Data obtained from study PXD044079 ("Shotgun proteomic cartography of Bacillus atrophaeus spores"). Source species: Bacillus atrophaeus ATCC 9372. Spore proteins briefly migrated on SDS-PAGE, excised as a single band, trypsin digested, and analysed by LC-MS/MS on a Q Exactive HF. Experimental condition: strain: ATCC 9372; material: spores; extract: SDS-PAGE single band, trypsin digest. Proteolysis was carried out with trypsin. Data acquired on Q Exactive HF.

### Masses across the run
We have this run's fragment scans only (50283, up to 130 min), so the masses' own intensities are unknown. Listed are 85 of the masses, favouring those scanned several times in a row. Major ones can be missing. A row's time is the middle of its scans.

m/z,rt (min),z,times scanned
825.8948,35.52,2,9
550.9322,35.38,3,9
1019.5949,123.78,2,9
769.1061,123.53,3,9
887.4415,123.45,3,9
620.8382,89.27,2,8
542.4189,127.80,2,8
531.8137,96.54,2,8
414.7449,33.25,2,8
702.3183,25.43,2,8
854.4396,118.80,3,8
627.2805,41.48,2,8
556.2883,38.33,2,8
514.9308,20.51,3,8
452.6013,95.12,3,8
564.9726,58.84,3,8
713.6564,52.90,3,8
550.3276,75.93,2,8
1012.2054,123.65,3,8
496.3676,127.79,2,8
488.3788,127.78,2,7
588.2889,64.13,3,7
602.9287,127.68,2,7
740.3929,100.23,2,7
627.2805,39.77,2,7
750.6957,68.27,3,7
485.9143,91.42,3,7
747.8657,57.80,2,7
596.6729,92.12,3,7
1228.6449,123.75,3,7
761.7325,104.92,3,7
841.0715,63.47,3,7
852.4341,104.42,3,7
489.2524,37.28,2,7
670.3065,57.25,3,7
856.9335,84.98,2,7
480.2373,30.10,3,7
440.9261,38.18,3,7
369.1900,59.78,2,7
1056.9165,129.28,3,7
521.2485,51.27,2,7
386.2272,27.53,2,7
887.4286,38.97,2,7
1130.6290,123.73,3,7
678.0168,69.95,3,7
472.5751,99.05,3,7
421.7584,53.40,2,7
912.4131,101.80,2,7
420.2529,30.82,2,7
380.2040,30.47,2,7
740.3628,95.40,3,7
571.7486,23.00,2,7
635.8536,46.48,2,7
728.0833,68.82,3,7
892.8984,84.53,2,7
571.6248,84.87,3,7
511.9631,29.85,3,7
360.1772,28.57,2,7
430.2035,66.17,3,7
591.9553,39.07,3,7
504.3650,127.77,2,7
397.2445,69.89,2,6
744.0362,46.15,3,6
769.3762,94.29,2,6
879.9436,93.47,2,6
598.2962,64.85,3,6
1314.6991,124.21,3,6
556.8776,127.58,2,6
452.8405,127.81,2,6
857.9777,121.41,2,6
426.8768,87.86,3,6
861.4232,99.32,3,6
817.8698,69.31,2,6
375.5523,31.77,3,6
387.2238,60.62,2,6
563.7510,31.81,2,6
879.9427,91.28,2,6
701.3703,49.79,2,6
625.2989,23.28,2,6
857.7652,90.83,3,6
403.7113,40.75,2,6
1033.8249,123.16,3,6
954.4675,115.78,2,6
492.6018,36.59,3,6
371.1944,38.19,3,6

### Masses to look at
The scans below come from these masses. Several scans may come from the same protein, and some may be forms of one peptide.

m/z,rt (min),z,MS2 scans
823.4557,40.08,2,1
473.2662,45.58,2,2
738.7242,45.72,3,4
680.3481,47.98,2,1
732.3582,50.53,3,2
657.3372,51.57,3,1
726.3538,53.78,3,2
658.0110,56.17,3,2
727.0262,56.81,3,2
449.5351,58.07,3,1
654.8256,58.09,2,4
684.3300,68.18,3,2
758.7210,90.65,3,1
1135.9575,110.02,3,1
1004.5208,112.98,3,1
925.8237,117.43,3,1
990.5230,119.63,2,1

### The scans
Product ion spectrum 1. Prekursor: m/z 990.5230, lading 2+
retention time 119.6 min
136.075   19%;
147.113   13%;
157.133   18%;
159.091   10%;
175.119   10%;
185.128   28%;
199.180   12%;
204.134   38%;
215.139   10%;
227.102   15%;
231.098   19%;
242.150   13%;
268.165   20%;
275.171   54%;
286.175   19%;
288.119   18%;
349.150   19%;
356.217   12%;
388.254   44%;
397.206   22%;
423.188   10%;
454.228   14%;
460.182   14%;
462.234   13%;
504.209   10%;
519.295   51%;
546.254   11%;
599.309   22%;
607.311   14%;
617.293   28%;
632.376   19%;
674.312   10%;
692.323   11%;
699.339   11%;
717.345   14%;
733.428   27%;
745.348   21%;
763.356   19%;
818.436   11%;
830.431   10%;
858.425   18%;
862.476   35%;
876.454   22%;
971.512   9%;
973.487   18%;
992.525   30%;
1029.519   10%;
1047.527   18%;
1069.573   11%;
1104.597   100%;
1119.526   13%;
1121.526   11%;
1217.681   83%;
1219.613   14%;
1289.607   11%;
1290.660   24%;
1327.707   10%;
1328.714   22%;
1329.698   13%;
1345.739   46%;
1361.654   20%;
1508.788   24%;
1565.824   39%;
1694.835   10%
Candidates:
1. LATEGYQLIEETIMLAGK [99%]
Explained peaks:
136.075	imm(Y)
147.113	y1
157.133	a2
185.128	b2
204.134	y2
215.139	int. TI
231.098	int. TE
242.150	int. QL
268.165	b3-18
275.171	y3
286.175	b3
288.119	int. TEG
349.150	int. GYQ
356.217	int. LIE
388.254	y4
397.206	b4-18
454.228	b5-18
462.234	int. GYQL
519.295	y5
617.293	b6-18
632.376	y6
733.428	y7
745.348	b7-18
763.356	b7
858.425	b8-18
862.476	y8
876.454	b8
971.512	b9-18
1104.597	y10
1217.681	y11
1328.714	y12-17
1345.739	y12
1508.788	y13
1565.824	y14

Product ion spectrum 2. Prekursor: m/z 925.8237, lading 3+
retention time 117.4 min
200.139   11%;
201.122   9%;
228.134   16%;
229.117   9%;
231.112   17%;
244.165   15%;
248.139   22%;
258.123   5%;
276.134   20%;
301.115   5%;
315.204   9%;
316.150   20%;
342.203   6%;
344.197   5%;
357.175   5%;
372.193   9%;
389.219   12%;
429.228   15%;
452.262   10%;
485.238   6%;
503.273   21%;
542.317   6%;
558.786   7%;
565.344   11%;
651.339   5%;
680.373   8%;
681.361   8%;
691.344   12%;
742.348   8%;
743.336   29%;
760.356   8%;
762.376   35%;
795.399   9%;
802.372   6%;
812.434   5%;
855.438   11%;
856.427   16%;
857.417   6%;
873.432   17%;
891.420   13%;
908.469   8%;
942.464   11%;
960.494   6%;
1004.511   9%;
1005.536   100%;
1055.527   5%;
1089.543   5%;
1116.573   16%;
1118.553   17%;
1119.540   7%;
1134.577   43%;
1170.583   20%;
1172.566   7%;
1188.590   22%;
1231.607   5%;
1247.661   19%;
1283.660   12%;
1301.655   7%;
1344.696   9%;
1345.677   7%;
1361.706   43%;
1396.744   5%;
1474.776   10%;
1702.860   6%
Candidates:
1. QFIGENALSIDLINIEPLDDLHAPK [99%]
Explained peaks:
200.139	int. IN-28
201.122	int. LS
228.134	int. IN
229.117	int. ID
244.165	y2
248.139	a2
258.123	b2-18
276.134	b2
301.115	int. GEN
315.204	y3
316.150	int. SID
342.203	int. IDL
357.175	int. NIE
372.193	b3-17
389.219	b3
452.262	y4
503.273	y9^2+
558.786	y10-18^2+
565.344	y5
680.373	y6
681.361	y12^2+
691.344	int. PLDDLH
742.348	b7-18
743.336	b7-17
760.356	b7
795.399	y7
855.438	b8-18
856.427	b8-17
873.432	b8
908.469	y8
942.464	b9-18
960.494	b9
1005.536	y9
1116.573	y10-18
1134.577	y10
1170.583	b11-18
1188.590	b11
1247.661	y11
1283.660	b12-18
1301.655	b12
1344.696	y12-17
1361.706	y12
1396.744	b13-18
1474.776	y13

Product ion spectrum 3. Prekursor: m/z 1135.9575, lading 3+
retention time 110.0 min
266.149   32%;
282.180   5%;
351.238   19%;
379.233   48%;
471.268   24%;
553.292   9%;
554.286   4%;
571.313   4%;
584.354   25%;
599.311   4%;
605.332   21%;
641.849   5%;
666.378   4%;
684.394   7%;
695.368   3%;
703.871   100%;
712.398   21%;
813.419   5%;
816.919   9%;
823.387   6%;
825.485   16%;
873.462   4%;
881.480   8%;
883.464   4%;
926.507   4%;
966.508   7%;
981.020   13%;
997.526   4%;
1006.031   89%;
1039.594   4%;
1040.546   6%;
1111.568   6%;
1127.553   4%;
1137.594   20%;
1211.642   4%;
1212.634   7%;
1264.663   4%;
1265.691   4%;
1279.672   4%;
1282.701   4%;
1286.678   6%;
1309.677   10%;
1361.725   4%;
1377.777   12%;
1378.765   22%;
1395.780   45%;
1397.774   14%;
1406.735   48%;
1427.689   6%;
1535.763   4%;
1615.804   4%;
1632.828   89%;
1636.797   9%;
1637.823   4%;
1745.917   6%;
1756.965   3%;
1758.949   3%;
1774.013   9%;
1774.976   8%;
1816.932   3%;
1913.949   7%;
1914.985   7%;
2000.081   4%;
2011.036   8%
Candidates:
1. QVETILKENGVALPPALPEPPTANLNDIPAGAR [90%]
Explained peaks:
266.149	int. PPA
282.180	int. ALP
379.233	int. ALPP
471.268	y5
553.292	b5-18
554.286	b5-17
571.313	b5
584.354	y6
605.332	int. PPALPE
641.849	b12^2+
666.378	b6-18
684.394	b6
695.368	y14-17^2+
703.871	y14^2+
813.419	y8
816.919	y16^2+
873.462	y17^2+
926.507	y9
997.526	y20-17^2+
1006.031	y20^2+
1040.546	y10
1111.568	y11
1211.642	b11
1212.634	y12
1265.691	b12-17
1282.701	b12
1309.677	y13
1361.725	y27^2+
1377.777	b13-18
1378.765	b13-17
1395.780	b13
1406.735	y14
1535.763	y15
1615.804	y16-17
1632.828	y16
1745.917	y17
1756.965	b17-17
1774.013	b17
1816.932	y18
2000.081	b19
2011.036	y20

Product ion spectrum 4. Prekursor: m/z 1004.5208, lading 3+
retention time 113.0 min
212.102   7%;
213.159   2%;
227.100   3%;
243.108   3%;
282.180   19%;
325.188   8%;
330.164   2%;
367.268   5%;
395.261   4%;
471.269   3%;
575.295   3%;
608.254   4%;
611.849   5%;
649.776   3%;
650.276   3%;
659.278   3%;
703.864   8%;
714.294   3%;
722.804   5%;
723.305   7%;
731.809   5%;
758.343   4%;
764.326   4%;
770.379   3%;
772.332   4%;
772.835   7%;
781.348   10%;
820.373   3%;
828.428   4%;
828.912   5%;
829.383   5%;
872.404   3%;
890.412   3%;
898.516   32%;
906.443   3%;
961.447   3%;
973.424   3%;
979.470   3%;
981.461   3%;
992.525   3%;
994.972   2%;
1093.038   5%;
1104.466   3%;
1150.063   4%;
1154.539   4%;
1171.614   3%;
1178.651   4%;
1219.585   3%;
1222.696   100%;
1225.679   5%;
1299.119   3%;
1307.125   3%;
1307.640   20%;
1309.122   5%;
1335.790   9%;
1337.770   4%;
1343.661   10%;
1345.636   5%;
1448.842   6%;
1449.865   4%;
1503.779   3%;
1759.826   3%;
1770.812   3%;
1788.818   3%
Candidates:
1. QASASEC[Carbamidomethyl]KQNQTEVLLPNIPLLAMTPR with an M+2 precursor [90%]
Explained peaks:
212.102	int. PN
213.159	int. VL
243.108	int. QN
325.188	int. LPN
330.164	int. TEV
395.261	int. PLLA
575.295	y5
608.254	b11-17^2+
611.849	y11^2+
722.804	b13-18^2+
723.305	b13-17^2+
731.809	b13^2+
772.332	b14-18^2+
772.835	b14-17^2+
781.348	b14^2+
829.383	b15-17^2+
898.516	y8
1104.466	b10
1222.696	y11
1335.790	y12
1448.842	y13
1770.812	b16-17

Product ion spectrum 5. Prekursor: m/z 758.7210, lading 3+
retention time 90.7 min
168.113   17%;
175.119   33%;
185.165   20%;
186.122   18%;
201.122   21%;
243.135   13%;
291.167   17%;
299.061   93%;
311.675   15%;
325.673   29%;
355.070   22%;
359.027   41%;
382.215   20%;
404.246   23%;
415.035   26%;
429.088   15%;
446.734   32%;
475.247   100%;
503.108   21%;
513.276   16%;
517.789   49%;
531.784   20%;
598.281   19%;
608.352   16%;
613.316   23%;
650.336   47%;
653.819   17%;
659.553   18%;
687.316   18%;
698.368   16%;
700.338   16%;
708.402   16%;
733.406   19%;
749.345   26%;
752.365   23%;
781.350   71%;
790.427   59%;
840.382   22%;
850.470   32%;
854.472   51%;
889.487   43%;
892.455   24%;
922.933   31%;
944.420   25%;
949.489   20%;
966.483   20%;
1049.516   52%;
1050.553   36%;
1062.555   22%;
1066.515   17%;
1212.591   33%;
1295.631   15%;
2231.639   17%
Candidates:
1. ERLNHIEGIYC[Carbamidomethyl]VGSEIIGSK [99%]
Explained peaks:
243.135	int. IE
291.167	y3
325.673	b5^2+
382.215	b6^2+
404.246	y4
446.734	b7^2+
475.247	b8^2+
513.276	b4
531.784	b9^2+
598.281	y11-17^2+
613.316	b10^2+
650.336	b5
733.406	y7
790.427	y8
889.487	y9
892.455	b7
949.489	b8
1049.516	y10
1062.555	b9
1212.591	y11

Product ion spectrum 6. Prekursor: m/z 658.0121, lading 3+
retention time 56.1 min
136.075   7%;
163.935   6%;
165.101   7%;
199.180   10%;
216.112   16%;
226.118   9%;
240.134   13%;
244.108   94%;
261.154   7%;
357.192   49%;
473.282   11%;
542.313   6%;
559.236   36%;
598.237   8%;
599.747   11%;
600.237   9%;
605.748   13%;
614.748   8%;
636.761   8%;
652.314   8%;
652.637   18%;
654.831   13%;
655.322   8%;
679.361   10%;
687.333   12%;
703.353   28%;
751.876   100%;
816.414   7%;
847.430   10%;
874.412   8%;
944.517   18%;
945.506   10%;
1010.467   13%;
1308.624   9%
Candidates:
1. GWLIPPPLHHHKPQEGE [90%]
Explained peaks:
216.112	a2
226.118	int. PQ
244.108	b2
357.192	b3
559.236	y5
654.831	y11^2+
687.333	y6
703.353	y12^2+
751.876	y13^2+

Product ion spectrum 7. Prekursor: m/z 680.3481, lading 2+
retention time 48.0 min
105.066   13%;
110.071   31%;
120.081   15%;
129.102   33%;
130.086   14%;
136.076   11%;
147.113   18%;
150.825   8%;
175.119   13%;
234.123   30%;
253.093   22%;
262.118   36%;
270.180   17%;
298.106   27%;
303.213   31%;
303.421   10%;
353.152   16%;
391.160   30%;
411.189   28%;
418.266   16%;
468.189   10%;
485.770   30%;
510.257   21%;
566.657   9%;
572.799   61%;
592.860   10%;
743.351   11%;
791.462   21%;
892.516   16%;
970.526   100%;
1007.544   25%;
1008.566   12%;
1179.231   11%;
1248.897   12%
Candidates:
1. SQHDTPLYTGLK [99%]
Explained peaks:
110.071	imm(H)
129.102	y1-18
130.086	y1-17
136.076	imm(Y)
147.113	y1
353.152	b3
418.266	y4
468.189	b4
572.799	y10^2+
791.462	y7
892.516	y8
1007.544	y9

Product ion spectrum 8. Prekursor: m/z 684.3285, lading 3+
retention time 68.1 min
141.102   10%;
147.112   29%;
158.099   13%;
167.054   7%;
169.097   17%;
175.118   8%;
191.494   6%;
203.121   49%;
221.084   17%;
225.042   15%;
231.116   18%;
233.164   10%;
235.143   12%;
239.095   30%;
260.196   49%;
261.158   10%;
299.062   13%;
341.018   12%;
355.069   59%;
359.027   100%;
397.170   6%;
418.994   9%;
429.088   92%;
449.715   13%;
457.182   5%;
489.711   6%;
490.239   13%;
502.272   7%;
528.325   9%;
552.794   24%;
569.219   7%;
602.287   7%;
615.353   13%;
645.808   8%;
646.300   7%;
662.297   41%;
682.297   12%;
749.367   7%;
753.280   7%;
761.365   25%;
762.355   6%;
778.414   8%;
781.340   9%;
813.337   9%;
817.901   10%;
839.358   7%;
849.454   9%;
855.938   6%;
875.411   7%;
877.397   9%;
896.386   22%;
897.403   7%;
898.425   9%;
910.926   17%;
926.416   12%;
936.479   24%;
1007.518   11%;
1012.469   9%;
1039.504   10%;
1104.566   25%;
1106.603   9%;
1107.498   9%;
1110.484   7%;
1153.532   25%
Candidates:
1. MVADHQMLLNHVGDDDLK [99%]
Explained peaks:
147.112	y1
203.121	a2
231.116	b2
260.196	y2
449.715	y8^2+
645.808	b11^2+
662.297	y6
682.297	b6
749.367	y13^2+
761.365	y7
813.337	b7
817.901	y14^2+
875.411	y15^2+
896.386	b16^2+
898.425	y8
910.926	y16^2+
926.416	b8
1012.469	y9
1039.504	b9
1153.532	b10

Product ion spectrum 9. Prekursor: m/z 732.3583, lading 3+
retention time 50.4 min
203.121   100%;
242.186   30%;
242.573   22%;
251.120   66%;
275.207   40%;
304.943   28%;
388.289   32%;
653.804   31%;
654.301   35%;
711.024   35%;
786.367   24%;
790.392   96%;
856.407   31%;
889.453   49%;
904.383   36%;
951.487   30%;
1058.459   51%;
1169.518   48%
Candidates:
1. MVADHQM[Oxidation]LLNHVGDDDLKK [45%]
2. M[Oxidation]VADHQMLLNHVGDDDLKK [15%]
3. another sequence or form [40%]
Explained peaks (top candidate):
203.121	a2
242.186	int. LK
275.207	y2
388.289	y3
653.804	b11^2+
654.301	b11^2+ M+1
711.024	prec-64^3+
790.392	y7
889.453	y8
904.383	b16^2+
1169.518	b10

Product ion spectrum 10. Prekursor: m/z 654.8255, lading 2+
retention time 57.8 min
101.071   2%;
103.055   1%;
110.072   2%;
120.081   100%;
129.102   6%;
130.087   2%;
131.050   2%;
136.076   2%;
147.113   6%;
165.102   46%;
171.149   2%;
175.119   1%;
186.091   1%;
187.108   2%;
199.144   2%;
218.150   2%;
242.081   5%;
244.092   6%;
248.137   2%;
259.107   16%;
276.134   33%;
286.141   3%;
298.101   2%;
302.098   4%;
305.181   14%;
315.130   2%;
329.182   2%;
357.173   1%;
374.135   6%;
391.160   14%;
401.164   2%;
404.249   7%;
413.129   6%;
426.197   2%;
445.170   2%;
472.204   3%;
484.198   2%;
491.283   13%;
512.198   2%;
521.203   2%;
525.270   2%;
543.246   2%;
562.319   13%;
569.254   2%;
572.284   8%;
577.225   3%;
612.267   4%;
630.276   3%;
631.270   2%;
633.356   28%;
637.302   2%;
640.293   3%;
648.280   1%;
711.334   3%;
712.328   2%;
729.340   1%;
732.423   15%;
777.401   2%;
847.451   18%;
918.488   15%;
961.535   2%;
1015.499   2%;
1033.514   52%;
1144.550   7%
Candidates:
1. FQDADVAASVSAK [99%]
Explained peaks:
101.071	imm(Q)
120.081	imm(F)
129.102	y1-18
130.087	y1-17
147.113	y1
187.108	int. SV
218.150	y2
244.092	int. QD
248.137	a2
259.107	b2-17
276.134	b2
286.141	int. ADV
302.098	int. DAD
305.181	y3
315.130	int. QDA
329.182	int. VAAS
357.173	int. ADVA
374.135	b3-17
391.160	b3
401.164	int. DADV
404.249	y4
445.170	b4-17
491.283	y5
562.319	y6
572.284	y12-18^2+
577.225	b5
633.356	y7
732.423	y8
847.451	y9
918.488	y10
1015.499	y11-18
1033.514	y11
1144.550	y12-17

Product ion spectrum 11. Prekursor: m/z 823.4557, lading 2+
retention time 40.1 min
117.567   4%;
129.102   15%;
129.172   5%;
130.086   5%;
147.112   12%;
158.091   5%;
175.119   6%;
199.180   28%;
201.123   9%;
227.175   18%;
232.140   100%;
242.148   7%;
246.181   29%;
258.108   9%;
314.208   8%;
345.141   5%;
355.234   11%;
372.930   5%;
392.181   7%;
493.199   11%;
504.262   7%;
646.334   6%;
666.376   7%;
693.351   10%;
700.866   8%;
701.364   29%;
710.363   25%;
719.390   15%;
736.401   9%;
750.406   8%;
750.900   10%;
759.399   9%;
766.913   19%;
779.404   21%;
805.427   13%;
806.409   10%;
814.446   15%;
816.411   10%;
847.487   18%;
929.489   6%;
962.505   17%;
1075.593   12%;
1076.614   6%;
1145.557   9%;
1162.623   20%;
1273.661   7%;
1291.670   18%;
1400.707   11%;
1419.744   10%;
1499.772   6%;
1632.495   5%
Candidates:
1. LLQESIDKSKEEVK [99%]
Explained peaks:
129.102	y1-18
130.086	y1-17
147.112	y1
199.180	a2
201.123	int. SI
227.175	b2
242.148	int. LQ
246.181	y2
258.108	int. QE
345.141	int. QES
355.234	b3
504.262	y4
646.334	y11^2+
666.376	b6-18
700.866	b12^2+
701.364	y12-18^2+
710.363	y12^2+
719.390	y6
750.406	b13^2+
766.913	y13^2+
814.446	prec-18^2+
847.487	y7
962.505	y8
1075.593	y9
1162.623	y10
1273.661	y11-18
1291.670	y11
1400.707	b12
1419.744	y12
1499.772	b13

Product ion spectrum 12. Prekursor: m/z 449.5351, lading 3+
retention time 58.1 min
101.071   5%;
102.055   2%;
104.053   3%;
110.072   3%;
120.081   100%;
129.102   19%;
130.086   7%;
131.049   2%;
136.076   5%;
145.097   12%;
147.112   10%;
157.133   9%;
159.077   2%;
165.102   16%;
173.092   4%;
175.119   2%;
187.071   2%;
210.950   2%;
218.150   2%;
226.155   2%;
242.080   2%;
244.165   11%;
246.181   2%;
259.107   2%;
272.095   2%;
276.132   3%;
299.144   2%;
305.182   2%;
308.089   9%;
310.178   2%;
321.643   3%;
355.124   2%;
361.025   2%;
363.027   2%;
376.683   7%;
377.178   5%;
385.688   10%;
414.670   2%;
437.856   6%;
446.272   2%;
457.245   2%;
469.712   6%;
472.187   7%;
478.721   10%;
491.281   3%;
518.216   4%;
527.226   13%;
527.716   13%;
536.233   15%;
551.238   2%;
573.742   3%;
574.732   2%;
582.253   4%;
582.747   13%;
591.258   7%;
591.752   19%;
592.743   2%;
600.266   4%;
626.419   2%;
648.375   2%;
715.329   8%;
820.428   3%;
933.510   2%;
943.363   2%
Compared with scan 10, this peptide measures about 37.95 Da heavier. The peaks in common include that scan's b2, y1, y2, y3 and y5.
Candidates:
1. FQDADVAASVSAK plus a calcium ion in place of two protons (+37.947 Da), site not determined [90%]
Explained peaks:
101.071	imm(Q)
120.081	imm(F)
129.102	y1-18
130.086	y1-17
147.112	y1
159.077	int. AS
187.071	int. DA
218.150	y2
259.107	b2-17
276.132	b2
305.182	y3
469.712	y10-18^2+
478.721	y10^2+
491.281	y5
527.226	y11-18^2+
527.716	y11-17^2+
536.233	y11^2+
591.258	y12-18^2+
591.752	y12-17^2+
600.266	y12^2+

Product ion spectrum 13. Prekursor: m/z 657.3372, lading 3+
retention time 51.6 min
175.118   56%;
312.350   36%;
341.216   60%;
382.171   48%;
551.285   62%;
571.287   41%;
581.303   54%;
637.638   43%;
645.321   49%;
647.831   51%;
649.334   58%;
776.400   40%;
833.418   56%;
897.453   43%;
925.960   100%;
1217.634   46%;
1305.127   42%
Candidates: none found

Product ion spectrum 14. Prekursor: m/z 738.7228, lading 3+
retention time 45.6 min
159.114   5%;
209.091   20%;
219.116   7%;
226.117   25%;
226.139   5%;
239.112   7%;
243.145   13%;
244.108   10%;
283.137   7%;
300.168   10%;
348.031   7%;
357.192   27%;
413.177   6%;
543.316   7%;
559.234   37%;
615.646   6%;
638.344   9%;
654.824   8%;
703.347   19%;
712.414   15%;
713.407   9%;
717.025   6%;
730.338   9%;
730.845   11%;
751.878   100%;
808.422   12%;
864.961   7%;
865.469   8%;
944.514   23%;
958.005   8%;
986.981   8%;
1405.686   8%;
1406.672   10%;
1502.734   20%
Relative to scan 6, this peptide measures about 242.13 Da heavier. Recurring here: scan 6's y5, y11^2+, y12^2+ and y13^2+.
Candidates:
1. NKGWLIPPPLHHHKPQEGE [90%]
Explained peaks:
226.117	b2-17
243.145	b2
244.108	int. GW
283.137	b3-17
300.168	b3
357.192	int. GWL
559.234	y5
654.824	y11^2+
703.347	y12^2+
712.414	b6
751.878	y13^2+
808.422	y14^2+
864.961	y15^2+
865.469	y15^2+ M+1
958.005	y16^2+
1405.686	y12
1502.734	y13

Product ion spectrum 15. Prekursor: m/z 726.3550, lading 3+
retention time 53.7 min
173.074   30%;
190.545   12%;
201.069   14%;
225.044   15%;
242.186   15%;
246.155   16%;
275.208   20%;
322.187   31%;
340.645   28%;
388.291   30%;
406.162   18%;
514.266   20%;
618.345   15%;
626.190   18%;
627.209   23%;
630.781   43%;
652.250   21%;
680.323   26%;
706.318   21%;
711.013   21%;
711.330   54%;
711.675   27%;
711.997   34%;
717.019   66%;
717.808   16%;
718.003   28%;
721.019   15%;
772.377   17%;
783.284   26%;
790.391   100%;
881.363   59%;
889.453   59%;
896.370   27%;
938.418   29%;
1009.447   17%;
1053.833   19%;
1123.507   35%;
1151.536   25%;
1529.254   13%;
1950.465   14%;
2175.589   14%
Candidates:
1. M[Oxidation]VAD[Dehydrated]HQMLLNHVGDDDLKK [25%]
2. MVAD[Dehydrated]HQM[Oxidation]LLNHVGDDDLKK [10%]
3. another sequence or form [65%]
Explained peaks (top candidate):
275.208	y2
340.645	b6^2+
388.291	y3
406.162	b7^2+
618.345	y5
772.377	y7-18
790.391	y7
889.453	y8
1151.536	b10

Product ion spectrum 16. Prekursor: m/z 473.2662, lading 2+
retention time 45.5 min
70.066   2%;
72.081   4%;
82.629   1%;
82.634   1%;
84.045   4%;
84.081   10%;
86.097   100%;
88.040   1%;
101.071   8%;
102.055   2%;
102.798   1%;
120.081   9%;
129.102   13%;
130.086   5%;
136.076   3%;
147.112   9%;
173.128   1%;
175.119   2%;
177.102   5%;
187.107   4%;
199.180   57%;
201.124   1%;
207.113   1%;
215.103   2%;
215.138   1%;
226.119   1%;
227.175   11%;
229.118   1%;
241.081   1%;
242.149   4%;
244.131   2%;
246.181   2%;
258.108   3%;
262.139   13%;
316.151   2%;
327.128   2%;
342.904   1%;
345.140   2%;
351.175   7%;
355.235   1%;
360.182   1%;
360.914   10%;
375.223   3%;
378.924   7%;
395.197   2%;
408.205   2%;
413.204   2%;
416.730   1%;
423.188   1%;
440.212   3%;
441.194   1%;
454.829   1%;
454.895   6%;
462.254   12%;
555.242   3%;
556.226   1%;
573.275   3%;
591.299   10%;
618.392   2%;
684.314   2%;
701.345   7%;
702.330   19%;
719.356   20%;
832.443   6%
Against scan 11, this peptide measures about 700.38 Da lighter. Recurring here: scan 11's b2, b3 and y1. Moved by the same mass, divided by the ion's charge: scan 11's y9 to 375.223 (y3 here), y10 to 462.254 (y4 here), y11 to 591.299 (y5 here), y12 to 719.356 (y6 here), y12^2+ to 360.182 (y6^2+ here).
Candidates:
1. LLQESIDK [99%]
Explained peaks:
84.045	imm(E-18)
84.081	imm(K-17)
86.097	imm(L/I)
88.040	imm(D)
101.071	imm(Q)
102.055	imm(E)
129.102	y1-18
130.086	y1-17
147.112	y1
173.128	int. SI-28
199.180	a2
201.124	int. SI
227.175	b2
229.118	int. ID
242.149	int. LQ
244.131	y2-18
258.108	int. QE
262.139	y2
316.151	int. SID
327.128	int. QES-18
345.140	int. QES
351.175	y6-18^2+
355.235	b3
360.182	y6^2+
375.223	y3
408.205	y7-17^2+
462.254	y4
591.299	y5
701.345	y6-18
702.330	y6-17
719.356	y6
832.443	y7

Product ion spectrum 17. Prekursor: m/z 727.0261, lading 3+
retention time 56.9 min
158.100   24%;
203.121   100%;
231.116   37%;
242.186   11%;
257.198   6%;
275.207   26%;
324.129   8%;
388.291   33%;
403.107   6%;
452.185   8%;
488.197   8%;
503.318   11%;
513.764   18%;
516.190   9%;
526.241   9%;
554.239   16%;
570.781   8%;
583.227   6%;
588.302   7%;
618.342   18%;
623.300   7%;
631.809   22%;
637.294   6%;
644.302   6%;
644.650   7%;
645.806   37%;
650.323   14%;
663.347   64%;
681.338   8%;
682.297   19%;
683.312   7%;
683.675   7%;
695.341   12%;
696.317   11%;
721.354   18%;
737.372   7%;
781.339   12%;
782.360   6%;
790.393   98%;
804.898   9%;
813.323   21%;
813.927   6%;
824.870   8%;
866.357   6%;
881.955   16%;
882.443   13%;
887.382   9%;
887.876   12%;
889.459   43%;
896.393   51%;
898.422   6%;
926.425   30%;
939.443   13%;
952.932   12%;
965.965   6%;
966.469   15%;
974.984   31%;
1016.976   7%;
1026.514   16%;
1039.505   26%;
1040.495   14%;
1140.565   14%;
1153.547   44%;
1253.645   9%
Against scan 8, this peptide measures about 128.09 Da heavier. The peaks in common include that scan's b2, b6, b8, b9, b10, b11^2+ and b16^2+. Shifted by that mass: scan 8's y1 to 275.207 (y2 here), y2 to 388.291 (y3 here), y6 to 790.393 (y7 here), y7 to 889.459 (y8 here), y8 to 1026.514 (y9 here).
Candidates:
1. MVADHQMLLNHVGDDDLKK [99%]
Explained peaks:
203.121	a2
231.116	b2
242.186	int. LK
257.198	y2-18
275.207	y2
324.129	int. ADH
388.291	y3
403.107	int. GDDD
452.185	int. ADHQ
503.318	y4
513.764	y9^2+
526.241	a5
554.239	b5
570.781	y10^2+
618.342	y5
637.294	b11-17^2+
645.806	b11^2+
650.323	y17^3+
682.297	b6
695.341	b12^2+
721.354	prec-17^3+
790.393	y7
804.898	y14-17^2+
881.955	y15^2+
887.382	b16-18^2+
887.876	b16-17^2+
889.459	y8
896.393	b16^2+
898.422	a8
926.425	b8
952.932	b17^2+
965.965	y17-18^2+
966.469	y17-17^2+
974.984	y17^2+
1016.976	b18^2+
1026.514	y9
1039.505	b9
1140.565	y10
1153.547	b10
1253.645	y11

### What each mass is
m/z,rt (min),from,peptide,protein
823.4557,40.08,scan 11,LLQESIDKSKEEVK,DUF3231 family protein (A0ABN3Z5Q1)
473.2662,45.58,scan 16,LLQESIDK,DUF3231 family protein (A0ABN3Z5Q1)
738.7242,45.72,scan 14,NKGWLIPPPLHHHKPQEGE,DUF3231 family protein (A0ABN3Z5Q1)
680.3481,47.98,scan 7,SQHDTPLYTGLK,Arginine decarboxylase (A0ABM5LW50)
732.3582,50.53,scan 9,MVADHQM[Oxidation]LLNHVGDDDLKK (only a guess),"DUF3231 family protein (A0ABN3Z5Q1), if the peptide is right"
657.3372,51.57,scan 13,unassigned,-
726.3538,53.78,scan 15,M[Oxidation]VAD[Dehydrated]HQMLLNHVGDDDLKK (only a guess),"DUF3231 family protein (A0ABN3Z5Q1), if the peptide is right"
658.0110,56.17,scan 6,GWLIPPPLHHHKPQEGE,DUF3231 family protein (A0ABN3Z5Q1)
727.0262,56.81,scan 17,MVADHQMLLNHVGDDDLKK,DUF3231 family protein (A0ABN3Z5Q1)
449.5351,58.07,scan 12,"FQDADVAASVSAK plus a calcium ion in place of two protons (+37.947 Da), site not determined",DUF3231 family protein (A0ABN3Z5Q1)
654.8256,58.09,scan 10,FQDADVAASVSAK,DUF3231 family protein (A0ABN3Z5Q1)
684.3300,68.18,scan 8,MVADHQMLLNHVGDDDLK,DUF3231 family protein (A0ABN3Z5Q1)
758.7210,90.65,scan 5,ERLNHIEGIYC[Carbamidomethyl]VGSEIIGSK,Arginine decarboxylase (A0ABM5LW50)
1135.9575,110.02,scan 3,QVETILKENGVALPPALPEPPTANLNDIPAGAR,DUF3231 family protein (A0ABN3Z5Q1)
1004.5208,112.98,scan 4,QASASEC[Carbamidomethyl]KQNQTEVLLPNIPLLAMTPR with an M+2 precursor,Arginine decarboxylase (A0ABM5LW50)
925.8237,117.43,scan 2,QFIGENALSIDLINIEPLDDLHAPK,Arginine decarboxylase (A0ABM5LW50)
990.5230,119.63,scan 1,LATEGYQLIEETIMLAGK,Arginine decarboxylase (A0ABM5LW50)

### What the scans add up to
- Scans 1, 2, 4, 5 and 7: 5 peptides of Arginine decarboxylase (BATR1942_05090, A0ABM5LW50). These scans cover residues 2-13, 40-64, 276-293, 296-315 and 385-411 of its 490 residues.
- Scans 3, 6, 8, 10, 11, 12, 14, 16 and 17: 8 peptides of DUF3231 family protein (BATR1942_00400, A0ABN3Z5Q1). These scans cover residues 31-109 and 153-171 of its 171 residues. Scans 9 and 15 may belong here too.